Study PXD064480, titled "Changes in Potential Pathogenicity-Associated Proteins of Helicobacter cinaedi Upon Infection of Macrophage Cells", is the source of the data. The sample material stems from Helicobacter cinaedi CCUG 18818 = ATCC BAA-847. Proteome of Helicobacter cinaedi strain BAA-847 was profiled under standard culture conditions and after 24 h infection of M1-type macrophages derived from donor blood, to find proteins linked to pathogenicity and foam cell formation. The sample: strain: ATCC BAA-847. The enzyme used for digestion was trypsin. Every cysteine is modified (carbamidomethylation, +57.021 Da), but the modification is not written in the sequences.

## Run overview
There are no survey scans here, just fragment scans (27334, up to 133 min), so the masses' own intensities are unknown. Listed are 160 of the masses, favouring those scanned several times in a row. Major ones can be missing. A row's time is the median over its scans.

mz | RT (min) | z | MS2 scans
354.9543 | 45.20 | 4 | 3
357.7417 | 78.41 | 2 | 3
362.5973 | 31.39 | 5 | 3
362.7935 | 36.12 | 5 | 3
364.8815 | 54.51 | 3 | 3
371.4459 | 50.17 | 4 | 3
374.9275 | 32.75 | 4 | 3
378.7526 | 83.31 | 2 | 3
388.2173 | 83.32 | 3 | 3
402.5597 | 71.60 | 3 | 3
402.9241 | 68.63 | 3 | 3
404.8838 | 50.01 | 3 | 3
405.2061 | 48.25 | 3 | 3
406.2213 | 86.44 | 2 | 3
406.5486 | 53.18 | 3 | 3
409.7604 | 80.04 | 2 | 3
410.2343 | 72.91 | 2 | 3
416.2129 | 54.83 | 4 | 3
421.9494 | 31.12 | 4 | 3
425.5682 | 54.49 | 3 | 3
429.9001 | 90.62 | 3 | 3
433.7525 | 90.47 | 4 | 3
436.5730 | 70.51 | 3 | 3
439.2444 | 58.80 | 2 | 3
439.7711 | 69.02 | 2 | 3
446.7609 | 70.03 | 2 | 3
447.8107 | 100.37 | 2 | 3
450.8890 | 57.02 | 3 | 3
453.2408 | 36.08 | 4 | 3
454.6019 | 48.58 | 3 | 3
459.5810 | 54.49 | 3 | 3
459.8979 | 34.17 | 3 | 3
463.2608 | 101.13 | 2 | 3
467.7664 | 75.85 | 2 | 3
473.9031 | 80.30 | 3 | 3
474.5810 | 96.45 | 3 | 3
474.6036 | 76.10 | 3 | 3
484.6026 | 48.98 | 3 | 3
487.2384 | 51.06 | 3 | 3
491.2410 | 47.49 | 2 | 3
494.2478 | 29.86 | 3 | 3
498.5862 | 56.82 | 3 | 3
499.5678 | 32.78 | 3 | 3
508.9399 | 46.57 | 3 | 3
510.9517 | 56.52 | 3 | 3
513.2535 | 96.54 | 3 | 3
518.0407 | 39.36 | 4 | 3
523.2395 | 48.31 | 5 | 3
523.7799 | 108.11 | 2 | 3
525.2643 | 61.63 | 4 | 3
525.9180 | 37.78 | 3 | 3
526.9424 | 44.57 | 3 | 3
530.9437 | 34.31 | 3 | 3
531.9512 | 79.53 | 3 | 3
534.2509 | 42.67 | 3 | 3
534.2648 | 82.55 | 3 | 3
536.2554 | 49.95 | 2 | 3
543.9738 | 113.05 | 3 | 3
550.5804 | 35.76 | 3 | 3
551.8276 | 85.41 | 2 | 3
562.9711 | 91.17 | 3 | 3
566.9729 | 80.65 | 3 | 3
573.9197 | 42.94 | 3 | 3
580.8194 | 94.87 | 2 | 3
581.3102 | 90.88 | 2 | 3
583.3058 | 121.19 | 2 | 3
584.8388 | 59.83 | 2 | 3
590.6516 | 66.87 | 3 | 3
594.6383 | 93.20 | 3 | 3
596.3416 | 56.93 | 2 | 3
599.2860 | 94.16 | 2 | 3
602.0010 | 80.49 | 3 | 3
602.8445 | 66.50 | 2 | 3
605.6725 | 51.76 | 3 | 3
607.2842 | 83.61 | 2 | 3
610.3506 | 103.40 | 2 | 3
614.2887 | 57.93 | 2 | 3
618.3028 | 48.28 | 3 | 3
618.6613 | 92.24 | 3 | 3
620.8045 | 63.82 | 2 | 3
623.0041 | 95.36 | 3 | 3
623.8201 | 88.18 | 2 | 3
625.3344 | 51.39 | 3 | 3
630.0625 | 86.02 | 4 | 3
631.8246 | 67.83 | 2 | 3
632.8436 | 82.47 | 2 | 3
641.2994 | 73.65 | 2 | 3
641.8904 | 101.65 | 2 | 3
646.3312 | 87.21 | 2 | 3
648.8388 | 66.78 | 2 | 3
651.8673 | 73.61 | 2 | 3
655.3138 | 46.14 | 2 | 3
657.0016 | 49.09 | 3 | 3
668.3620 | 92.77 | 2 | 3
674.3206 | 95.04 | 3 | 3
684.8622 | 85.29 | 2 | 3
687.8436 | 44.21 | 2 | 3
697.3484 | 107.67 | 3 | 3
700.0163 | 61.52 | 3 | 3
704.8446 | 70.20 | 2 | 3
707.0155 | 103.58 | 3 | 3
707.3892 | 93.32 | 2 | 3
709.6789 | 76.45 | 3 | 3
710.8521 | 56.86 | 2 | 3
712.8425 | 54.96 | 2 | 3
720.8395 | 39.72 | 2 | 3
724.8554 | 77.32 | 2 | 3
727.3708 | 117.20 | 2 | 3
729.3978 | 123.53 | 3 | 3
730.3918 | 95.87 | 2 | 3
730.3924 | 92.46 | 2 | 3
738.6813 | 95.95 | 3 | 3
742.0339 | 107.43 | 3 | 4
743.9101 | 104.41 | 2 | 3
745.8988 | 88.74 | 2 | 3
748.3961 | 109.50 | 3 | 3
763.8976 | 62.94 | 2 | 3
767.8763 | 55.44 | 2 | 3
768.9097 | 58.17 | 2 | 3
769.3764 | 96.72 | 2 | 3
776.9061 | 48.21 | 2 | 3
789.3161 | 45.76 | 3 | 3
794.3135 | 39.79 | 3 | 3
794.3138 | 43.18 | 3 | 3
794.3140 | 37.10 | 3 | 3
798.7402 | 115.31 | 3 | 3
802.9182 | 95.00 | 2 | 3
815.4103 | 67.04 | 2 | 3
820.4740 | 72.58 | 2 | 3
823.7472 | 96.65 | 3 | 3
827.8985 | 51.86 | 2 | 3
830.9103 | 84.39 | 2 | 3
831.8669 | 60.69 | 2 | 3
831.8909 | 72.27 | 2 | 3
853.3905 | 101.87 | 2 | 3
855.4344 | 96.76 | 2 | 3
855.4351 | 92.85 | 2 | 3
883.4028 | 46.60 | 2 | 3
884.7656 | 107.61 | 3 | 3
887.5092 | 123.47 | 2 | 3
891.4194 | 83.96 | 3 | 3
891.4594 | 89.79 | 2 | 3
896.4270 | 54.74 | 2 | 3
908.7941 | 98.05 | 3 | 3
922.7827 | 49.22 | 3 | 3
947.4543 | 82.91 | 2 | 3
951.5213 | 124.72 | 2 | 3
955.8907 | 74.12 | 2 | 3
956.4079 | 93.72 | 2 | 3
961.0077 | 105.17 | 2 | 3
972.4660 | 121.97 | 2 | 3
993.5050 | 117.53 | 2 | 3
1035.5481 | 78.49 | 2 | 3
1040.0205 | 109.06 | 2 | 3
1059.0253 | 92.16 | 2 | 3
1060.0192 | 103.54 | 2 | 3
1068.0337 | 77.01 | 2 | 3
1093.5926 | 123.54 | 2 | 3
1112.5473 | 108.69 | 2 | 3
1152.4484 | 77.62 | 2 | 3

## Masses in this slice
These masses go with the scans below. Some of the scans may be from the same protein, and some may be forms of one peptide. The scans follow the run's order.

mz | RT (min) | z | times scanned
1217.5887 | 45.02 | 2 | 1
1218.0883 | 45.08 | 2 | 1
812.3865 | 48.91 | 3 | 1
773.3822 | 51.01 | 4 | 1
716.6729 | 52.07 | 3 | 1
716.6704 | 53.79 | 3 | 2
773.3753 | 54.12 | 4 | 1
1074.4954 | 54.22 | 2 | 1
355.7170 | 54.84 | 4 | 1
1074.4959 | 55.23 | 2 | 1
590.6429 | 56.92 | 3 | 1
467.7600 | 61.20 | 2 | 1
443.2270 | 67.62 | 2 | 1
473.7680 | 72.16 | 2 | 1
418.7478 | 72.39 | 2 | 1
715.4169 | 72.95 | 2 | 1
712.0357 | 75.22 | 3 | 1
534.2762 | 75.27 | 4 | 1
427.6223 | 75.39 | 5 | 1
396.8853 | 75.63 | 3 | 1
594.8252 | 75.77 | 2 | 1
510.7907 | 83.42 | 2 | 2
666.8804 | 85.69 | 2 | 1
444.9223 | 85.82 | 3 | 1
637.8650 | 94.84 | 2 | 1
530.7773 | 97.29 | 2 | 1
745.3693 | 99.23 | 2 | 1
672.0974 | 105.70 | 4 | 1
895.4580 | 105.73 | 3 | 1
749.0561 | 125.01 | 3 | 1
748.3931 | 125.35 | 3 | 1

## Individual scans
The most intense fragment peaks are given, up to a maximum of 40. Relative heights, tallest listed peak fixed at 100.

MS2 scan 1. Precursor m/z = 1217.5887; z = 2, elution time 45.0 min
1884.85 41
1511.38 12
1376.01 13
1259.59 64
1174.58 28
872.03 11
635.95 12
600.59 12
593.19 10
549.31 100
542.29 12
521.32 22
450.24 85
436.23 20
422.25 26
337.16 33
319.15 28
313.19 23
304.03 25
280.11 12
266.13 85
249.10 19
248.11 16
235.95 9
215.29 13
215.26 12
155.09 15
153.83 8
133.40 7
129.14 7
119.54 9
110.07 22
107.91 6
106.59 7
Candidate: HQAIVPEVANDPQENENDKASK selected as M+1
Assignment confidence: 60%
Source protein: HrgA protein (hrgA, A0AAI8MQ74), if the peptide is right
Ions assigned: {"Imm-H": 110.07, "b2-H2O": 248.11, "b2-NH3": 249.10, "b2": 266.13, "internal-QAI": 313.19, "b3-H2O": 319.15, "b3": 337.16, "a4": 422.25, "b4": 450.24, "a5": 521.32, "b5": 549.31, "b11": 1174.58, "y11": 1259.59, "y17": 1884.85}

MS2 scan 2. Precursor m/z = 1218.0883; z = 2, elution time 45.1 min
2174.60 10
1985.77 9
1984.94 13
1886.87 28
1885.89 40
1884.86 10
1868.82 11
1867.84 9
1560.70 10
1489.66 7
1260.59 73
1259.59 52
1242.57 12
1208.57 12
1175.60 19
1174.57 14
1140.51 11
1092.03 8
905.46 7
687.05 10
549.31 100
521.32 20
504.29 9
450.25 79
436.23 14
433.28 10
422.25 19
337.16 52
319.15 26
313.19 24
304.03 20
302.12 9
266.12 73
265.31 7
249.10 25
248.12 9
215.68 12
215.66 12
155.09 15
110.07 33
Candidate: HQAIVPEVANDPQENENDKASK selected as M+2
Assignment confidence: 85%
Source protein: HrgA protein (hrgA, A0AAI8MQ74)
Ions assigned: {"Imm-H": 110.07, "b2-H2O": 248.12, "b2-NH3": 249.10, "b2": 266.12, "internal-QAI": 313.19, "b3-H2O": 319.15, "b3": 337.16, "a4": 422.25, "y4": 433.28, "b4": 450.25, "a5": 521.32, "b5": 549.31, "b11": 1174.57, "parent-NH3 2+": 1208.57, "y11-NH3": 1242.57, "y11": 1259.59, "y11 13C": 1260.59, "b17-H2O": 1867.84, "b17-NH3": 1868.82, "y17": 1884.86, "b17": 1885.89}

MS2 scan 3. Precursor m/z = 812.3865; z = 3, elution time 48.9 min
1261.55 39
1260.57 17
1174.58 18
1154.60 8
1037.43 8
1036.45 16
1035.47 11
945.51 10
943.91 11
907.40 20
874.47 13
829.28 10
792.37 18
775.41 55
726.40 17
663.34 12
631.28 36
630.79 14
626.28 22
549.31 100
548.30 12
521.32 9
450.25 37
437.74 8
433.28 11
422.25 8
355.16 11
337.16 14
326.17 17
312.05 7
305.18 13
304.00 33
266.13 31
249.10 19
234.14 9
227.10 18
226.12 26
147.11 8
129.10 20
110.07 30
Candidate: HQAIVPEVANDPQENEN[Deamidated]DKASK selected as M+1
Assignment confidence: 90%
Source protein: HrgA protein (hrgA, A0AAI8MQ74)
Ions assigned: {"Imm-H": 110.07, "y1-H2O": 129.10, "y1": 147.11, "internal-PQ": 226.12, "internal-PE": 227.10, "y2": 234.14, "b2-NH3": 249.10, "b2": 266.13, "y3": 305.18, "internal-VPE": 326.17, "b3": 337.16, "internal-PQE": 355.16, "a4": 422.25, "y4": 433.28, "b8 2+": 437.74, "b4": 450.25, "a5": 521.32, "y5": 548.30, "b5": 549.31, "internal-PEVAND": 626.28, "y11 2+": 630.79, "y6": 663.34, "b7": 775.41, "y7": 792.37, "b8": 874.47, "b9": 945.51, "y9": 1035.47, "b11": 1174.58, "y11": 1260.57}

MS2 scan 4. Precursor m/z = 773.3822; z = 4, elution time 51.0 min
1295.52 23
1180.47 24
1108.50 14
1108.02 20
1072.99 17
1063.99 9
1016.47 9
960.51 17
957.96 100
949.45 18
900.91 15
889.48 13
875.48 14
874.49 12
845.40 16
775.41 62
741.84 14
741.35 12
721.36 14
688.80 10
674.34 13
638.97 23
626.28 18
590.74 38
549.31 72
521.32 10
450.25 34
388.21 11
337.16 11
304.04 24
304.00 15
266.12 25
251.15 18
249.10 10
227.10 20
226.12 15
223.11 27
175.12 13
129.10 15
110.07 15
Candidate: HQAIVPEVANDPQENENDKASKEQLER selected as M+2
Assignment confidence: 85%
Source protein: HrgA protein (hrgA, A0AAI8MQ74)
Ions assigned: {"Imm-H": 110.07, "y1": 175.12, "internal-PQ": 226.12, "internal-PE": 227.10, "b2-NH3": 249.10, "b2": 266.12, "b3": 337.16, "b7 2+": 388.21, "b4": 450.25, "a5": 521.32, "b5": 549.31, "internal-PEVAND": 626.28, "y16 3+": 638.97, "y5": 674.34, "b7": 775.41, "y14 2+": 845.40, "b8": 874.49, "y7": 889.48, "y15-NH3 2+": 900.91, "y16-NH3 2+": 949.45, "y16 2+": 957.96, "y8": 960.51, "y18-NH3 2+": 1063.99, "y19 2+": 1108.02}

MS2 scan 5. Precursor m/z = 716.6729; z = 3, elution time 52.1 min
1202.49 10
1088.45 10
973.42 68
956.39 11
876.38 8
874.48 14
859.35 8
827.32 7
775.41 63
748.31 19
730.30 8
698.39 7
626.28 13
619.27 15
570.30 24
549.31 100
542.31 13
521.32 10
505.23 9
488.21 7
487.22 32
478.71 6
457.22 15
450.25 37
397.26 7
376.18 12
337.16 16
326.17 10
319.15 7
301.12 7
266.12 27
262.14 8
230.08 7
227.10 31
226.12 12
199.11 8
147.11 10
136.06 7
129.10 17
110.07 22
Candidate: HQAIVPEVANDPQENENDK selected as M+1
Assignment confidence: 99%
Source protein: HrgA protein (hrgA, A0AAI8MQ74)
Ions assigned: {"Imm-H": 110.07, "y1-H2O": 129.10, "y1": 147.11, "internal-PE-CO": 199.11, "internal-PQ": 226.12, "internal-PE": 227.10, "internal-ND": 230.08, "y2": 262.14, "b2": 266.12, "internal-AND": 301.12, "b3-H2O": 319.15, "internal-VPE": 326.17, "b3": 337.16, "y3": 376.18, "b4": 450.25, "y8-NH3 2+": 478.71, "y8 2+": 487.22, "y4": 505.23, "b5": 549.31, "y5": 619.27, "internal-PEVAND": 626.28, "y6-H2O": 730.30, "y6": 748.31, "b7": 775.41, "y7-NH3": 859.35, "b8": 874.48, "y7": 876.38, "y8-NH3": 956.39, "y8": 973.42, "y9": 1088.45, "y10": 1202.49}

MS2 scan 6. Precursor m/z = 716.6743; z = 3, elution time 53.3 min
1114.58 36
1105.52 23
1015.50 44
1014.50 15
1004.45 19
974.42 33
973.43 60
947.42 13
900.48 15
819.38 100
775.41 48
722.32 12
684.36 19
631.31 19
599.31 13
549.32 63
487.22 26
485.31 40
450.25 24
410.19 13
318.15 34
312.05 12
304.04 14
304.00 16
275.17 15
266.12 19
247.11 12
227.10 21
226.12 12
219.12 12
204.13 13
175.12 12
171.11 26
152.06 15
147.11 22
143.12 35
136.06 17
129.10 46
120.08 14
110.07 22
Candidate: HQAIVPEVANDPQENENDK selected as M+1
Assignment confidence: 90%
Source protein: HrgA protein (hrgA, A0AAI8MQ74)
Ions assigned: {"Imm-H": 110.07, "y1-H2O": 129.10, "y1": 147.11, "b2": 266.12, "b4": 450.25, "y8 2+": 487.22, "b5": 549.32, "b7": 775.41, "y8": 973.43}

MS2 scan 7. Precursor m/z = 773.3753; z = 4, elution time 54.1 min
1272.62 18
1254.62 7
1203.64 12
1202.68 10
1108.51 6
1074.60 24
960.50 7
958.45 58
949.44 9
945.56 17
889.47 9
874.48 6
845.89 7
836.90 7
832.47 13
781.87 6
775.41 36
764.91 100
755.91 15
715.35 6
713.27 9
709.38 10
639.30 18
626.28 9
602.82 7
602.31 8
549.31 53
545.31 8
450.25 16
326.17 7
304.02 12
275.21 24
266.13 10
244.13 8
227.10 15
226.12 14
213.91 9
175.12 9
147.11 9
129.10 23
Candidate: HQAIVPEVANDPQENEN[Deamidated]DKASKEQLER selected as M+1
Assignment confidence: 70%
Other candidates: HQAIVPEVANDPQEN[Deamidated]ENDKASKEQLER selected as M+1 (15%)
Source protein: HrgA protein (hrgA, A0AAI8MQ74)
Ions assigned for the first candidate: {"y1": 175.12, "internal-PQ": 226.12, "internal-PE": 227.10, "internal-DK": 244.13, "b2": 266.13, "internal-VPE": 326.17, "b4": 450.25, "y4": 545.31, "b5": 549.31, "internal-PEVAND": 626.28, "y16 3+": 639.30, "internal-PQENEN[Deamidated]": 713.27, "y12-H2O 2+": 715.35, "b7": 775.41, "y14-H2O 2+": 836.90, "y14 2+": 845.89, "b8": 874.48, "y7": 889.47, "y16-H2O 2+": 949.44, "y16 2+": 958.45, "y8": 960.50, "y19 2+": 1108.51, "y10": 1203.64, "b12-NH3": 1254.62}

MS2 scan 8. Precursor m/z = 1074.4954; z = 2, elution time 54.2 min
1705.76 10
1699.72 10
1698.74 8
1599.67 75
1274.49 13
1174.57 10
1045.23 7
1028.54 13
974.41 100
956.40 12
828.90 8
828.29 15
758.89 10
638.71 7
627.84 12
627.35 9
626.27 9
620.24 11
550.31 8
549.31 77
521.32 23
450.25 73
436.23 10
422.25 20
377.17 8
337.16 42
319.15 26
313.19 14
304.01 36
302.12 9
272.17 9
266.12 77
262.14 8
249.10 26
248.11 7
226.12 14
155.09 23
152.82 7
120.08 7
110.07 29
Candidate: HQAIVPEVANDPQENEN[Deamidated]DK
Assignment confidence: 85%
Other candidates: HQAIVPEVANDPQEN[Deamidated]ENDK (10%)
These differ only in where the modification sits.
Source protein: HrgA protein (hrgA, A0AAI8MQ74)
Ions assigned for the first candidate: {"Imm-H": 110.07, "internal-PQ": 226.12, "b2-H2O": 248.11, "b2-NH3": 249.10, "y2": 262.14, "b2": 266.12, "internal-QAI": 313.19, "b3-H2O": 319.15, "b3": 337.16, "y3": 377.17, "a4": 422.25, "b4": 450.25, "a5": 521.32, "b5": 549.31, "y5": 620.24, "internal-PEVAND": 626.27, "y8-H2O": 956.40, "y8": 974.41, "b11": 1174.57, "y11": 1274.49, "y14": 1599.67, "y15": 1698.74}

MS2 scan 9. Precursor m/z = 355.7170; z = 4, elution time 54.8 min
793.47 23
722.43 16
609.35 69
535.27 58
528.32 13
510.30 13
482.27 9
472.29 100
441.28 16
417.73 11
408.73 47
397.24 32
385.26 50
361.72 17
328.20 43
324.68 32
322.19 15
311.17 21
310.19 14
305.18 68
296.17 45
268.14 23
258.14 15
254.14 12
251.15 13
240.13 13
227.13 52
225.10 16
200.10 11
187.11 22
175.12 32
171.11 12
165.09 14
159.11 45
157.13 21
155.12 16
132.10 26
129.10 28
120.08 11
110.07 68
Candidate: KQALSVALHSPIR
Assignment confidence: 99%
Source protein: HrgA protein (hrgA, A0AAI8MQ74)
Ions assigned: {"Imm-H": 110.07, "internal-SV-CO": 159.11, "internal-VA": 171.11, "y1": 175.12, "internal-SV": 187.11, "internal-QA": 200.10, "internal-HS": 225.10, "b2-NH3": 240.13, "internal-LH": 251.15, "internal-SVA": 258.14, "y5-H2O 2+": 296.17, "y5 2+": 305.18, "b3-H2O": 310.19, "b3-NH3": 311.17, "internal-ALH": 322.19, "b3": 328.20, "y6 2+": 361.72, "y3": 385.26, "y7 2+": 397.24, "b4": 441.28, "y4": 472.29, "b5-H2O": 510.30, "b5": 528.32, "y5": 609.35, "y6": 722.43, "y7": 793.47}

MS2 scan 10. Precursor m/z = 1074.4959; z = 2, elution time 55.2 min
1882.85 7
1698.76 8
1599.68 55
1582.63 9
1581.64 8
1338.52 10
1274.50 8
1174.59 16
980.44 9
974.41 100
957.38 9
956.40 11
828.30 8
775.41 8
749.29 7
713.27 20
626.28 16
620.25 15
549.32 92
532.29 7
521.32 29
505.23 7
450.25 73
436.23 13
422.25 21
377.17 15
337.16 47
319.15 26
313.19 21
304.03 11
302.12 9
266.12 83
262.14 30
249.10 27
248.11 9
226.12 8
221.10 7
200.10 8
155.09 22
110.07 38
The same precursor as scan 8. Recurring here: that scan's b5, b11, y2, y3, y5, y8, y14 and y15.
Candidate: HQAIVPEVANDPQENEN[Deamidated]DK
Assignment confidence: 85%
Other candidates: HQAIVPEVANDPQEN[Deamidated]ENDK (15%)
These differ only in where the modification sits.
Source protein: HrgA protein (hrgA, A0AAI8MQ74)
Ions assigned for the first candidate: {"Imm-H": 110.07, "internal-QA": 200.10, "internal-PQ": 226.12, "b2-H2O": 248.11, "b2-NH3": 249.10, "y2": 262.14, "b2": 266.12, "internal-QAI": 313.19, "b3-H2O": 319.15, "b3": 337.16, "y3": 377.17, "a4": 422.25, "b4": 450.25, "a5": 521.32, "b5-NH3": 532.29, "b5": 549.32, "y5": 620.25, "internal-PEVAND": 626.28, "y6": 749.29, "b7": 775.41, "y8-H2O": 956.40, "y8-NH3": 957.38, "y8": 974.41, "b11": 1174.59, "y14": 1599.68, "y15": 1698.76, "y17": 1882.85}

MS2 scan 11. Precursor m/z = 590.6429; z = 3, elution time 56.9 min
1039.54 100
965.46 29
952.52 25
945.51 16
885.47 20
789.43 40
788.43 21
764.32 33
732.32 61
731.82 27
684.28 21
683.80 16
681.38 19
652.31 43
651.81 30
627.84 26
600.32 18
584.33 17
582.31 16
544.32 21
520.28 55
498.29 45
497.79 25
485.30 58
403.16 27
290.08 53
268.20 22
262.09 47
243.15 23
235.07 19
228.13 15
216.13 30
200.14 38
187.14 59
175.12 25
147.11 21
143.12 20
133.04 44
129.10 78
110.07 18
Candidate: CELISKPNFHQQLR
Assignment confidence: 99%
Source protein: Proline aminopeptidase (HCBAA847_0173, A0AAI8MKU7)
Ions assigned: {"Imm-H": 110.07, "a1": 133.04, "y1": 175.12, "a2": 262.09, "b2": 290.08, "b3": 403.16, "y8 2+": 520.28, "y4": 544.32, "y9 2+": 584.33, "y10 2+": 627.84, "y5": 681.38, "y8": 1039.54}

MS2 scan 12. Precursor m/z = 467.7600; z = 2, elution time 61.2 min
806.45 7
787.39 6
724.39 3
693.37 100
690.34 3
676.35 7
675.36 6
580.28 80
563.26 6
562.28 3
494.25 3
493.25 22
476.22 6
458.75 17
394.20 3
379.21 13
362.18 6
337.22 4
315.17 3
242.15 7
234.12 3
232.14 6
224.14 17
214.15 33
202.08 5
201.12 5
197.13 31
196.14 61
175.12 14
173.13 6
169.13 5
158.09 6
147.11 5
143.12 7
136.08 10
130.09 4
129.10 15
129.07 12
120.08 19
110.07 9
Candidate: QILSNFGR
Assignment confidence: 99%
Source protein: Proline aminopeptidase (HCBAA847_0173, A0AAI8MKU7)
Ions assigned: {"Imm-F": 120.08, "y1-NH3": 158.09, "internal-LS-CO": 173.13, "y1": 175.12, "internal-LS": 201.12, "internal-SN": 202.08, "a2": 214.15, "b2-H2O": 224.14, "y2": 232.14, "b2": 242.15, "internal-LSN": 315.17, "b3-H2O": 337.22, "y3-NH3": 362.18, "y3": 379.21, "parent-H2O 2+": 458.75, "y4": 493.25, "y5-H2O": 562.28, "y5-NH3": 563.26, "y5": 580.28, "y6-H2O": 675.36, "y6-NH3": 676.35, "y6": 693.37, "y7": 806.45}

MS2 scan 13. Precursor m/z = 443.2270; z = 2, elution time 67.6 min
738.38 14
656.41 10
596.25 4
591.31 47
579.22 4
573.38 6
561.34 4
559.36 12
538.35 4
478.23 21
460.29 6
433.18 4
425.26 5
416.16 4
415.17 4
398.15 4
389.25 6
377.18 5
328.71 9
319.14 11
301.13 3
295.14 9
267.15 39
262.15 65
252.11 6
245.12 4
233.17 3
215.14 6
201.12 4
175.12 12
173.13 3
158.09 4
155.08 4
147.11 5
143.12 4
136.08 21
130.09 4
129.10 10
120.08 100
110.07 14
Candidate: FFITDSR
Assignment confidence: 99%
Source protein: Proline aminopeptidase (HCBAA847_0173, A0AAI8MKU7)
Ions assigned: {"Imm-F": 120.08, "y1-NH3": 158.09, "y1": 175.12, "internal-IT": 215.14, "y2-NH3": 245.12, "y2": 262.15, "a2": 267.15, "b2": 295.14, "y3": 377.18, "y4": 478.23, "y5": 591.31, "y6": 738.38}

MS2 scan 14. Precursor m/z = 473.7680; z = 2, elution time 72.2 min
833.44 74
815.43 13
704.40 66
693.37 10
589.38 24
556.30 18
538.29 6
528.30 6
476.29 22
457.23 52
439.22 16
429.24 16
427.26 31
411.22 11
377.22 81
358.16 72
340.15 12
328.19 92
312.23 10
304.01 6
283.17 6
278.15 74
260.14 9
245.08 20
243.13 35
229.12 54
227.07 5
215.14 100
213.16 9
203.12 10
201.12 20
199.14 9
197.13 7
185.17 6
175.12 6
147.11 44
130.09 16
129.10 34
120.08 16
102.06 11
Candidate: IEDLVVMK
Assignment confidence: 99%
Source protein: Proline aminopeptidase (HCBAA847_0173, A0AAI8MKU7)
Ions assigned: {"Imm-E": 102.06, "y1-H2O": 129.10, "y1-NH3": 130.09, "y1": 147.11, "internal-LV-CO": 185.17, "internal-VV": 199.14, "internal-DL-CO": 201.12, "internal-LV": 213.16, "a2": 215.14, "internal-ED-H2O": 227.07, "internal-DL": 229.12, "b2": 243.13, "internal-ED": 245.08, "y2-H2O": 260.14, "y2": 278.15, "internal-LVV": 312.23, "internal-DLV": 328.19, "b3-H2O": 340.15, "b3": 358.16, "y3": 377.22, "internal-DLVV": 427.26, "internal-EDLV": 457.23, "y4": 476.29, "y5": 589.38, "y6": 704.40, "y7-H2O": 815.43, "y7": 833.44}

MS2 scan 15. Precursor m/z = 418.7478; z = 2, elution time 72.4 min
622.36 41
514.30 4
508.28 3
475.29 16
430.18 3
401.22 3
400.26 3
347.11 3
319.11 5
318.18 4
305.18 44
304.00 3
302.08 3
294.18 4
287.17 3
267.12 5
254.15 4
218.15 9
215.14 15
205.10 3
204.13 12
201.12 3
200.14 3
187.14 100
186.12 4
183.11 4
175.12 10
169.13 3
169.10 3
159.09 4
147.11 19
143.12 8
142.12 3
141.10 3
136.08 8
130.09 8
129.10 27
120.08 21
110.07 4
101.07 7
Candidate: TLFGITGK
Assignment confidence: 99%
Source protein: HrgA protein (hrgA, A0AAI8MQ74)
Ions assigned: {"Imm-F": 120.08, "y1-H2O": 129.10, "y1-NH3": 130.09, "y1": 147.11, "y2-H2O": 186.12, "a2": 187.14, "y4-NH3 2+": 201.12, "y2": 204.13, "internal-FG": 205.10, "b2": 215.14, "y3-H2O": 287.17, "y3": 305.18, "internal-LFG": 318.18, "y4-H2O": 400.26, "b4-H2O": 401.22, "y5": 475.29, "b5-H2O": 514.30, "y6": 622.36}

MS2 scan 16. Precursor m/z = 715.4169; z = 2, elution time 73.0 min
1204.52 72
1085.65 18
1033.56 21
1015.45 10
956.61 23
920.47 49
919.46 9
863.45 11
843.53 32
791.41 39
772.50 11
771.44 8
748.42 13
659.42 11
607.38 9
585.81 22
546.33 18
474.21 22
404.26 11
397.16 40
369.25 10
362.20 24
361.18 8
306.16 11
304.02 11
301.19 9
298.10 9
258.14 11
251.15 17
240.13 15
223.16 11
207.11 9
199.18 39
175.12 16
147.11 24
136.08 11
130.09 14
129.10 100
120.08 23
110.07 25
Candidate: SEKEIALIAISQK
Assignment confidence: 99%
Source protein: Proline aminopeptidase (HCBAA847_0173, A0AAI8MKU7)
Ions assigned: {"y1-H2O": 129.10, "y1-NH3": 130.09, "y1": 147.11, "y2-NH3": 258.14, "y3": 362.20, "internal-ALIA": 369.25, "b4": 474.21, "y5": 546.33, "y11 2+": 607.38, "y6": 659.42, "b7": 771.44, "y7": 772.50, "y8": 843.53, "y9": 956.61, "y10": 1085.65}

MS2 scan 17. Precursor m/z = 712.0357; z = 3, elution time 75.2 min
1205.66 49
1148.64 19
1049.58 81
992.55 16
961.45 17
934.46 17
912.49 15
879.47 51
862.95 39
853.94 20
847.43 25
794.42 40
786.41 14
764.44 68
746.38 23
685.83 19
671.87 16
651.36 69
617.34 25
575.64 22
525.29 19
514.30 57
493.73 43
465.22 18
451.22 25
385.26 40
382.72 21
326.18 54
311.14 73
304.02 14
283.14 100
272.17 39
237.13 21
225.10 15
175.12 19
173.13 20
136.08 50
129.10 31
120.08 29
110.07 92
Candidate: YFVHSTGHGVGLDIHELPR
Assignment confidence: 99%
Source protein: Proline aminopeptidase (HCBAA847_0173, A0AAI8MKU7)
Ions assigned: {"Imm-H": 110.07, "Imm-F": 120.08, "Imm-Y": 136.08, "y1": 175.12, "internal-HS": 225.10, "internal-VH": 237.13, "y2": 272.17, "a2": 283.14, "b2": 311.14, "y5 2+": 326.18, "y6 2+": 382.72, "y3": 385.26, "b8 2+": 465.22, "b9 2+": 493.73, "y4": 514.30, "y9 2+": 525.29, "y16 3+": 575.64, "y5": 651.36, "y12 2+": 671.87, "b13 2+": 685.83, "y6": 764.44, "y15 2+": 794.42, "y16-H2O 2+": 853.94, "y16 2+": 862.95, "y7": 879.47, "y17 2+": 912.49, "y8": 992.55, "y9": 1049.58, "y10": 1148.64, "y11": 1205.66}

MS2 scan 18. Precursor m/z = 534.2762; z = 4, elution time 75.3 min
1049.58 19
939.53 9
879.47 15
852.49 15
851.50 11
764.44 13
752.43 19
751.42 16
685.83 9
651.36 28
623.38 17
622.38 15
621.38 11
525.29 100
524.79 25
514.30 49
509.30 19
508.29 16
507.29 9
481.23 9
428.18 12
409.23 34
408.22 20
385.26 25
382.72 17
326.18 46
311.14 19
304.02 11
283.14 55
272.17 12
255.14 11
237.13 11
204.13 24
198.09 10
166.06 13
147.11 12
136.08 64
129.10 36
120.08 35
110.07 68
The same neutral mass as scan 17, at another charge and at about the same time. Recurring here: that scan's y4, y5, y5 2+, y6, y6 2+, y7, y9 and y9 2+.
Candidate: YFVHSTGHGVGLDIHELPR
Assignment confidence: 90%
Source protein: Proline aminopeptidase (HCBAA847_0173, A0AAI8MKU7)
Ions assigned: {"Imm-H": 110.07, "Imm-F": 120.08, "Imm-Y": 136.08, "internal-VH": 237.13, "y2-NH3": 255.14, "y2": 272.17, "a2": 283.14, "b2": 311.14, "y5 2+": 326.18, "y6 2+": 382.72, "y3": 385.26, "y4": 514.30, "y9 2+": 525.29, "y5": 651.36, "b13 2+": 685.83, "y6": 764.44, "y7": 879.47, "y9": 1049.58}

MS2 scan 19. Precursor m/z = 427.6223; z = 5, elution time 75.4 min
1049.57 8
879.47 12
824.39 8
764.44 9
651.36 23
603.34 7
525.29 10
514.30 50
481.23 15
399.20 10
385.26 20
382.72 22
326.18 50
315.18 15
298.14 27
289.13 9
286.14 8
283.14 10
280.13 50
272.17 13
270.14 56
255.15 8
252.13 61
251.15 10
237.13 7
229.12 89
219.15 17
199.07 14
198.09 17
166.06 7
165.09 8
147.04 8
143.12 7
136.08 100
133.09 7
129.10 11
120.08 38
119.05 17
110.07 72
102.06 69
The same neutral mass as scan 18, at another charge and at about the same time. The peaks in common include scan 18's y4, y5, y5 2+, y6, y6 2+, y7, y9 and y9 2+.
Candidate: YFVHSTGHGVGLDIHELPR
Assignment confidence: 90%
Source protein: Proline aminopeptidase (HCBAA847_0173, A0AAI8MKU7)
Ions assigned: {"Imm-E": 102.06, "Imm-H": 110.07, "Imm-F": 120.08, "Imm-Y": 136.08, "internal-LD": 229.12, "internal-VH": 237.13, "internal-IH": 251.15, "y2-NH3": 255.15, "y2": 272.17, "a2": 283.14, "internal-GLD": 286.14, "y5 2+": 326.18, "y6 2+": 382.72, "y3": 385.26, "y4": 514.30, "y9 2+": 525.29, "y11 2+": 603.34, "y5": 651.36, "y6": 764.44, "y7": 879.47, "y9": 1049.57}

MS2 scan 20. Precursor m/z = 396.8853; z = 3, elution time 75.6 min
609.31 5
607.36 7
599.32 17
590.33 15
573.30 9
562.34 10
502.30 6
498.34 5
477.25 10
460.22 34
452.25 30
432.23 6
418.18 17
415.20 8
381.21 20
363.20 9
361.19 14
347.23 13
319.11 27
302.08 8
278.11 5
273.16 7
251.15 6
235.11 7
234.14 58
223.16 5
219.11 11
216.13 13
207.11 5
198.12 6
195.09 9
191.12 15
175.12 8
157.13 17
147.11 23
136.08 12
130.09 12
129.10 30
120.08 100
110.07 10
Candidate: KAYNIFAFSK
Assignment confidence: 99%
Source protein: HrgA protein (hrgA, A0AAI8MQ74)
Ions assigned: {"Imm-F": 120.08, "y1-H2O": 129.10, "y1-NH3": 130.09, "Imm-Y": 136.08, "y1": 147.11, "internal-FA-CO": 191.12, "internal-AY-CO": 207.11, "y2-H2O": 216.13, "internal-FA": 219.11, "y2": 234.14, "internal-AY": 235.11, "internal-YN": 278.11, "b3": 363.20, "y3": 381.21, "y4": 452.25, "b4-NH3": 460.22, "b4": 477.25, "a5": 562.34, "b5-NH3": 573.30, "b5": 590.33, "y5": 599.32}

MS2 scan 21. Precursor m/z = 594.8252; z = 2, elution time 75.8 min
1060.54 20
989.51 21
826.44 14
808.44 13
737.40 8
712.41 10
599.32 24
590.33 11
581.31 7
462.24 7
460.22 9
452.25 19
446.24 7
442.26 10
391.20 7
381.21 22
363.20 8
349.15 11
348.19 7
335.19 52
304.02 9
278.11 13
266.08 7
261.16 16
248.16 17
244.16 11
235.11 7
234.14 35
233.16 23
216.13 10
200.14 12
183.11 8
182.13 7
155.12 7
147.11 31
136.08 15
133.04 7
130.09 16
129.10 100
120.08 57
The same neutral mass as scan 20, in a different charge state and at about the same time. Recurring here: scan 20's b3, b5, y1, y2, y3, y4 and y5.
Candidate: KAYNIFAFSK
Assignment confidence: 99%
Source protein: HrgA protein (hrgA, A0AAI8MQ74)
Ions assigned: {"Imm-F": 120.08, "y1-H2O": 129.10, "y1-NH3": 130.09, "Imm-Y": 136.08, "y1": 147.11, "b2-H2O": 182.13, "b2-NH3": 183.11, "b2": 200.14, "y2-H2O": 216.13, "internal-IF-CO": 233.16, "y2": 234.14, "internal-AY": 235.11, "internal-IF": 261.16, "internal-YN": 278.11, "y6-NH3 2+": 348.19, "internal-AYN": 349.15, "b3": 363.20, "y3": 381.21, "internal-YNI": 391.20, "internal-NIFA": 446.24, "y4": 452.25, "b4-NH3": 460.22, "internal-AYNI": 462.24, "y5-H2O": 581.31, "b5": 590.33, "y5": 599.32, "y6": 712.41, "b6": 737.40, "b7": 808.44, "y7": 826.44, "y8": 989.51, "y9": 1060.54}

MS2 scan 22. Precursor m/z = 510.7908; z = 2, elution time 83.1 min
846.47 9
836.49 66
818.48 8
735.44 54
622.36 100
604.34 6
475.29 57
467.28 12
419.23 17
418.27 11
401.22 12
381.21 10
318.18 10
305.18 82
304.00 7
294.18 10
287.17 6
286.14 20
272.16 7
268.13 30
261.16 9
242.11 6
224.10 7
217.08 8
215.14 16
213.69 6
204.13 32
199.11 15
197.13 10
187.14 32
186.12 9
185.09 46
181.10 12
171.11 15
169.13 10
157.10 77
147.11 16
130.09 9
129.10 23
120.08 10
Compared with scan 15, the neutral mass is about 184.09 Da heavier. The peaks in common include that scan's y1, y2, y3, y5 and y6.
Candidate: SPTLFGITGK
Assignment confidence: 99%
Source protein: HrgA protein (hrgA, A0AAI8MQ74)
Ions assigned: {"Imm-F": 120.08, "y1-H2O": 129.10, "y1-NH3": 130.09, "y1": 147.11, "a2": 157.10, "internal-GI": 171.11, "internal-PT-H2O": 181.10, "b2": 185.09, "y2-H2O": 186.12, "internal-TL-CO": 187.14, "internal-TL-H2O": 197.13, "internal-PT": 199.11, "y2": 204.13, "internal-TL": 215.14, "internal-LF": 261.16, "b3-H2O": 268.13, "internal-GIT": 272.16, "b3": 286.14, "y3-H2O": 287.17, "y3": 305.18, "internal-LFG": 318.18, "b4-H2O": 381.21, "y4": 418.27, "internal-TLFG": 419.23, "y9 2+": 467.28, "y5": 475.29, "y6-H2O": 604.34, "y6": 622.36, "y7": 735.44, "y8-H2O": 818.48, "y8": 836.49}

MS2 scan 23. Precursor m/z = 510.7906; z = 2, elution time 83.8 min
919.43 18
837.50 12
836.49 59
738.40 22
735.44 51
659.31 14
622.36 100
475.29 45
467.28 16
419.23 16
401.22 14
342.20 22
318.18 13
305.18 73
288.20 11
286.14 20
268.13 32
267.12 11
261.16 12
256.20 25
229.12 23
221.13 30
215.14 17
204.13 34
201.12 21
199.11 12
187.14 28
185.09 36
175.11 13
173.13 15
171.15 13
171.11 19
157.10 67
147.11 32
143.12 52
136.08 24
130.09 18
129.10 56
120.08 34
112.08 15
Same precursor as scan 22. Shared peaks include that scan's y1, y2, y3, y5, y6, y7, y8 and y9 2+.
Candidate: SPTLFGITGK
Assignment confidence: 99%
Source protein: HrgA protein (hrgA, A0AAI8MQ74)
Ions assigned: {"Imm-F": 120.08, "y1-H2O": 129.10, "y1-NH3": 130.09, "internal-GI-CO": 143.12, "y1": 147.11, "a2": 157.10, "internal-GI": 171.11, "b2": 185.09, "internal-TL-CO": 187.14, "internal-PT": 199.11, "y2": 204.13, "internal-TL": 215.14, "internal-LF": 261.16, "b3-H2O": 268.13, "b3": 286.14, "y3": 305.18, "internal-LFG": 318.18, "internal-TLFG": 419.23, "y9 2+": 467.28, "y5": 475.29, "y6": 622.36, "y7": 735.44, "y8": 836.49}

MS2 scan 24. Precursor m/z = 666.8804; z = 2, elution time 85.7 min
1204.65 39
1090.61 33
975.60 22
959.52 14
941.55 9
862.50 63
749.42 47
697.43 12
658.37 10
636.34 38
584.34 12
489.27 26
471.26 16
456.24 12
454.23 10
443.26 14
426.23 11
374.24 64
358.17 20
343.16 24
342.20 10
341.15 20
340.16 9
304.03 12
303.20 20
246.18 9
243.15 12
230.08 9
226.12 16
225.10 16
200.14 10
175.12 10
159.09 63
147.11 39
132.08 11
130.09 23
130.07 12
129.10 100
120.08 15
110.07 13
Candidate: KNDILLFDAGVK
Assignment confidence: 99%
Source protein: Proline aminopeptidase (HCBAA847_0173, A0AAI8MKU7)
Ions assigned: {"Imm-F": 120.08, "y1-H2O": 129.10, "y1-NH3": 130.09, "y1": 147.11, "b2-NH3": 226.12, "internal-ND": 230.08, "b2": 243.15, "y2": 246.18, "y3": 303.20, "b3-H2O": 340.16, "b3-NH3": 341.15, "internal-DIL": 342.20, "internal-NDI": 343.16, "b3": 358.17, "y4": 374.24, "a4": 443.26, "b4-NH3": 454.23, "internal-NDIL": 456.24, "b4": 471.26, "y5": 489.27, "b5": 584.34, "y6": 636.34, "parent-NH3 2+": 658.37, "b6": 697.43, "y7": 749.42, "y8": 862.50, "b8": 959.52, "y10": 1090.61, "y11": 1204.65}

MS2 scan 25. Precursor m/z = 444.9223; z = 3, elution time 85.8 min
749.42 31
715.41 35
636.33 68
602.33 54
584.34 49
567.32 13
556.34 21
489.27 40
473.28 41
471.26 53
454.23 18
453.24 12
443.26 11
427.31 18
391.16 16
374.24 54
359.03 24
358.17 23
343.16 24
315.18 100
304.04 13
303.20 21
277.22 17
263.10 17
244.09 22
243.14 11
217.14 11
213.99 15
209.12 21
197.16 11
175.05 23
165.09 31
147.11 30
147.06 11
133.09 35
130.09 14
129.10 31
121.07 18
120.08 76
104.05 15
The same neutral mass as scan 24, at another charge and at about the same time. Shared peaks include that scan's b4, b5, y1, y3, y4, y5, y6 and y7.
Candidate: KNDILLFDAGVK
Assignment confidence: 99%
Source protein: Proline aminopeptidase (HCBAA847_0173, A0AAI8MKU7)
Ions assigned: {"Imm-F": 120.08, "y1-H2O": 129.10, "y1-NH3": 130.09, "y1": 147.11, "b2": 243.14, "internal-DAG": 244.09, "internal-FD": 263.10, "y3": 303.20, "internal-NDI": 343.16, "b3": 358.17, "y4": 374.24, "internal-FDAG": 391.16, "a4": 443.26, "b4-H2O": 453.24, "b4-NH3": 454.23, "b4": 471.26, "y5": 489.27, "a5": 556.34, "b5-NH3": 567.32, "b5": 584.34, "y6": 636.33, "y7": 749.42}

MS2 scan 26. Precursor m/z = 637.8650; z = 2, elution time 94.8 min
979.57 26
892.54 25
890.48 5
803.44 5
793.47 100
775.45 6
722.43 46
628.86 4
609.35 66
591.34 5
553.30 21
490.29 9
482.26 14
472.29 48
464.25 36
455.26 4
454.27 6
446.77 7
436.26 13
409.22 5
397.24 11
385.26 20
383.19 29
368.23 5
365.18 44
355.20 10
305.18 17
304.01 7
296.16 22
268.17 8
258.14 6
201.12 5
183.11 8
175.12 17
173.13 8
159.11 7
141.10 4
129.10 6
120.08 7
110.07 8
Compared with scan 9, this peptide measures about 145.12 Da lighter. Shared peaks include scan 9's y1, y3, y4, y5, y6, y7 and y7 2+. Moved by the same mass: scan 9's b4 to 296.16 (b3 here), b5 to 383.19 (b4 here).
Candidate: [Gln->pyro-Glu]-QALSVALHSPIR
Assignment confidence: 99%
Source protein: HrgA protein (hrgA, A0AAI8MQ74)
Ions assigned: {"Imm-H": 110.07, "internal-LS-CO": 173.13, "y1": 175.12, "internal-LS-H2O": 183.11, "internal-LS": 201.12, "internal-SVA": 258.14, "a3": 268.17, "b3": 296.16, "a4": 355.20, "b4-H2O": 365.18, "y3-NH3": 368.23, "b4": 383.19, "y3": 385.26, "y7 2+": 397.24, "internal-ALHS": 409.22, "y8 2+": 446.77, "a5": 454.27, "y4-NH3": 455.26, "b5-H2O": 464.25, "y4": 472.29, "b5": 482.26, "y9 2+": 490.29, "b6": 553.30, "y5-H2O": 591.34, "y5": 609.35, "parent-H2O 2+": 628.86, "y6": 722.43, "a8": 775.45, "y7": 793.47, "b8": 803.44, "y8": 892.54, "y9": 979.57}

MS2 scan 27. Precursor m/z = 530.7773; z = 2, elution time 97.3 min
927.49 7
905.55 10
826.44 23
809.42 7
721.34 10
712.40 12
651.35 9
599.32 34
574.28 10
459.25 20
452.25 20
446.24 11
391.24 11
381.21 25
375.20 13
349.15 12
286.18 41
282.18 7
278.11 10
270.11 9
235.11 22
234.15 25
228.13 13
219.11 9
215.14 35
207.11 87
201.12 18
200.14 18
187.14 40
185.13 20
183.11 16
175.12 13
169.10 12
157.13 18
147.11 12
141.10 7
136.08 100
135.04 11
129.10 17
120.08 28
Relative to scan 20, this peptide measures about 128.09 Da lighter. The peaks in common include that scan's y1, y2, y3, y4 and y5. Shifted by that mass: that scan's b3 to 235.11 (b2 here), b4 to 349.15 (b3 here).
Candidate: AYNIFAFSK
Assignment confidence: 99%
Source protein: HrgA protein (hrgA, A0AAI8MQ74)
Ions assigned: {"Imm-F": 120.08, "y1-H2O": 129.10, "Imm-Y": 136.08, "y1": 147.11, "internal-NI-CO": 200.14, "a2": 207.11, "internal-FA": 219.11, "internal-NI": 228.13, "y2": 234.15, "b2": 235.11, "internal-YN": 278.11, "b3": 349.15, "internal-NIF": 375.20, "y3": 381.21, "internal-NIFA": 446.24, "y4": 452.25, "y5": 599.32, "y6": 712.40, "y7-NH3": 809.42, "y7": 826.44}

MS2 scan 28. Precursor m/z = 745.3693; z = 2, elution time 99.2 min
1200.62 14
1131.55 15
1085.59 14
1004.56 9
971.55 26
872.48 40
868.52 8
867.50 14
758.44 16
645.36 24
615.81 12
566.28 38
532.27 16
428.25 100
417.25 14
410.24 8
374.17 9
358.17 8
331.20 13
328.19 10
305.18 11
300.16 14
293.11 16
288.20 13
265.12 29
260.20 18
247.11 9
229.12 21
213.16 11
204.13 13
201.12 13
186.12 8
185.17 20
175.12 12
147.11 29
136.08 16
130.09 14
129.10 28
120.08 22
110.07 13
Candidate: no peptide assigned

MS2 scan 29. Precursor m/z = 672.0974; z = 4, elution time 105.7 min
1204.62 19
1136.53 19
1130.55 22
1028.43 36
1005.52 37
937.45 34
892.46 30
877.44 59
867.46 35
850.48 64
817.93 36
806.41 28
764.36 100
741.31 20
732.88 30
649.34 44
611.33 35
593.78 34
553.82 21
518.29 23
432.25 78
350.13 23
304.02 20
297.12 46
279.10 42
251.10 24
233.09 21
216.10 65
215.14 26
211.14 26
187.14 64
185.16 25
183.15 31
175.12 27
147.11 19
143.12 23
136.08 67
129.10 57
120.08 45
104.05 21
Candidate: YDLSFDPIVGINEN[Deamidated]GAKPHALPSTK selected as M+1
Assignment confidence: 90%
Source protein: Proline aminopeptidase (HCBAA847_0173, A0AAI8MKU7)
Ions assigned: {"Imm-F": 120.08, "y1-H2O": 129.10, "Imm-Y": 136.08, "y1": 147.11, "a2": 251.10, "b2": 279.10, "internal-SFD": 350.13, "y4": 432.25, "y11 2+": 553.82, "y12 2+": 611.33, "y14 2+": 732.88, "b6": 741.31, "y16 2+": 817.93, "y8": 850.48, "y17 2+": 867.46, "y12-NH3": 1204.62}

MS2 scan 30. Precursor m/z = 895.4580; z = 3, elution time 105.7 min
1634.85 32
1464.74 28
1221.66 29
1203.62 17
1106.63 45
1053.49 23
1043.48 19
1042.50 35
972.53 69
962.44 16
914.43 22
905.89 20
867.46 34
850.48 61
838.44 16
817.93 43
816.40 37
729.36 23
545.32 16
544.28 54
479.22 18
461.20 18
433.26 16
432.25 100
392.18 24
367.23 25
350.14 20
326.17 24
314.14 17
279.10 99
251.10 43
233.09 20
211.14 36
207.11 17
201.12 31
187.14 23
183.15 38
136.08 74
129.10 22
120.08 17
Candidate: YDLSFDPIVGINEN[Deamidated]GAKPHALPSTK
Assignment confidence: 98%
Source protein: Proline aminopeptidase (HCBAA847_0173, A0AAI8MKU7)
Ions assigned: {"Imm-F": 120.08, "y1-H2O": 129.10, "Imm-Y": 136.08, "internal-PI-CO": 183.15, "internal-LS": 201.12, "internal-PI": 211.14, "a2": 251.10, "b2": 279.10, "internal-DPI": 326.17, "internal-SFD": 350.14, "internal-PIVG": 367.23, "b3": 392.18, "y4": 432.25, "b4-H2O": 461.20, "b4": 479.22, "y5": 545.32, "y16 2+": 817.93, "y8": 850.48, "y17 2+": 867.46, "y19 2+": 972.53, "y11": 1106.63, "y23 2+": 1203.62, "y12": 1221.66, "y14": 1464.74, "y16": 1634.85}

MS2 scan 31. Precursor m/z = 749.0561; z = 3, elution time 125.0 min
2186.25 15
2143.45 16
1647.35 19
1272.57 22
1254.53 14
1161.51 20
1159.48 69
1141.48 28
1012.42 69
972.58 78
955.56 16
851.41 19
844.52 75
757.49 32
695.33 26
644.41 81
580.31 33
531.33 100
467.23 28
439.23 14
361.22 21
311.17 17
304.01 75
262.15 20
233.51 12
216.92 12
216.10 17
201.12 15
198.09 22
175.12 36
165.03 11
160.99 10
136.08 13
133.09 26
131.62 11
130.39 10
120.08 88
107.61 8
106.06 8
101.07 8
Candidate: HTEVIDSN[Deamidated]DFIQSLLGIVSR selected as M+1
Assignment confidence: 90%
Source protein: Proline aminopeptidase (HCBAA847_0173, A0AAI8MKU7)
Ions assigned: {"Imm-Q": 101.07, "Imm-F": 120.08, "y1": 175.12, "internal-QS-H2O": 198.09, "internal-SL": 201.12, "internal-QS": 216.10, "y2": 262.15, "y3": 361.22, "b4": 467.23, "y5": 531.33, "b5": 580.31, "y6": 644.41, "b6": 695.33, "y7": 757.49, "y8": 844.52, "y9-NH3": 955.56, "y9": 972.58, "b9": 1012.42, "b10-H2O": 1141.48, "b10": 1159.48, "b11": 1272.57}

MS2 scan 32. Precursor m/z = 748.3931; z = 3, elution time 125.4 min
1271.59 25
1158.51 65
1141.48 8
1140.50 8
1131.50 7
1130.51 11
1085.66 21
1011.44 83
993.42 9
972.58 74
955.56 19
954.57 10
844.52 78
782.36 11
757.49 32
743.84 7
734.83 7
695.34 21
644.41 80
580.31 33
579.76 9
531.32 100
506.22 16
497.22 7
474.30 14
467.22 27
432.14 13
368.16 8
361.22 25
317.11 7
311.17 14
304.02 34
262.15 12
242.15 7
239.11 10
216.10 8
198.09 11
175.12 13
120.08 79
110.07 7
Candidate: HTEVIDSNDFIQSLLGIVSR
Assignment confidence: 99%
Source protein: Proline aminopeptidase (HCBAA847_0173, A0AAI8MKU7)
Ions assigned: {"Imm-H": 110.07, "Imm-F": 120.08, "y1": 175.12, "internal-QS-H2O": 198.09, "internal-QS": 216.10, "b2": 239.11, "internal-IQ": 242.15, "y2": 262.15, "internal-DSN": 317.11, "y3": 361.22, "b3": 368.16, "internal-DSND": 432.14, "b4": 467.22, "y4": 474.30, "b9-H2O 2+": 497.22, "b9 2+": 506.22, "y5": 531.32, "b10 2+": 579.76, "b5": 580.31, "y6": 644.41, "b6": 695.34, "b13-H2O 2+": 734.83, "b13 2+": 743.84, "y7": 757.49, "b7": 782.36, "y8": 844.52, "y9-H2O": 954.57, "y9-NH3": 955.56, "y9": 972.58, "b9": 1011.44, "y10": 1085.66, "a10": 1130.51, "b10-H2O": 1140.50, "b10-NH3": 1141.48, "b10": 1158.51, "b11": 1271.59}

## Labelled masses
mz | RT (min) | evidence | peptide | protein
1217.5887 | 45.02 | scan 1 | HQAIVPEVANDPQENENDKASK selected as M+1 (uncertain) | hrgA, if the peptide is right
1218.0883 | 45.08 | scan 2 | HQAIVPEVANDPQENENDKASK selected as M+2 | hrgA
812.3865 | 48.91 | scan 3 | HQAIVPEVANDPQENEN[Deamidated]DKASK selected as M+1 | hrgA
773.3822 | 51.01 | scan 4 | HQAIVPEVANDPQENENDKASKEQLER selected as M+2 | hrgA
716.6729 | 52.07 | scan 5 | HQAIVPEVANDPQENENDK selected as M+1 | hrgA
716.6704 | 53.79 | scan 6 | HQAIVPEVANDPQENENDK selected as M+1 | hrgA
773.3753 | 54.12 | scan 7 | HQAIVPEVANDPQENEN[Deamidated]DKASKEQLER selected as M+1 (uncertain) | hrgA
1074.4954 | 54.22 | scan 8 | HQAIVPEVANDPQENEN[Deamidated]DK (site uncertain) | hrgA
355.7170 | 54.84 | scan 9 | KQALSVALHSPIR | hrgA
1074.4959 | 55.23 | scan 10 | HQAIVPEVANDPQENEN[Deamidated]DK (site uncertain) | hrgA
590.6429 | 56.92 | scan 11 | CELISKPNFHQQLR | Proline aminopeptidase (A0AAI8MKU7)
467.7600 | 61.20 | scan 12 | QILSNFGR | Proline aminopeptidase (A0AAI8MKU7)
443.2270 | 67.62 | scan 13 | FFITDSR | Proline aminopeptidase (A0AAI8MKU7)
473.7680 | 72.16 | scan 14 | IEDLVVMK | Proline aminopeptidase (A0AAI8MKU7)
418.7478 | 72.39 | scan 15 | TLFGITGK | hrgA
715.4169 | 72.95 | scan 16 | SEKEIALIAISQK | Proline aminopeptidase (A0AAI8MKU7)
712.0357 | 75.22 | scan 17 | YFVHSTGHGVGLDIHELPR | Proline aminopeptidase (A0AAI8MKU7)
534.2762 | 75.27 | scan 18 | YFVHSTGHGVGLDIHELPR | Proline aminopeptidase (A0AAI8MKU7)
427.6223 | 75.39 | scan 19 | YFVHSTGHGVGLDIHELPR | Proline aminopeptidase (A0AAI8MKU7)
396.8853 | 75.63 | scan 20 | KAYNIFAFSK | hrgA
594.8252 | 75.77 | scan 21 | KAYNIFAFSK | hrgA
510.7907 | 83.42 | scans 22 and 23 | SPTLFGITGK | hrgA
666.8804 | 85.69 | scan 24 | KNDILLFDAGVK | Proline aminopeptidase (A0AAI8MKU7)
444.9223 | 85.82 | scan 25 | KNDILLFDAGVK | Proline aminopeptidase (A0AAI8MKU7)
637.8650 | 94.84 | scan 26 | [Gln->pyro-Glu]-QALSVALHSPIR | hrgA
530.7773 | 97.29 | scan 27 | AYNIFAFSK | hrgA
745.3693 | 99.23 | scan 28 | unassigned | -
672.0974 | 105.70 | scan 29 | YDLSFDPIVGINEN[Deamidated]GAKPHALPSTK selected as M+1 | Proline aminopeptidase (A0AAI8MKU7)
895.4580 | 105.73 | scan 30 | YDLSFDPIVGINEN[Deamidated]GAKPHALPSTK | Proline aminopeptidase (A0AAI8MKU7)
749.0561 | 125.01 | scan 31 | HTEVIDSN[Deamidated]DFIQSLLGIVSR selected as M+1 | Proline aminopeptidase (A0AAI8MKU7)
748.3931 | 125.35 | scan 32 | HTEVIDSNDFIQSLLGIVSR | Proline aminopeptidase (A0AAI8MKU7)

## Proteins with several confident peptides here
- Scans 2, 3, 4, 5, 6, 7, 8, 9, 10, 15, 20, 21, 22, 23, 26 and 27: 9 peptides of HrgA protein (hrgA, A0AAI8MQ74). These scans cover residues 45-57 and 59-105 of its 322 residues. Scan 1 may belong here too.
- Scans 11, 12, 13, 14, 16, 17, 18, 19, 24, 25, 29, 30, 31 and 32: 9 peptides of Proline aminopeptidase (HCBAA847_0173, A0AAI8MKU7). These scans cover residues 34-40, 52-71, 101-114, 118-130, 162-194, 199-210, 284-302 and 333-340 of its 347 residues.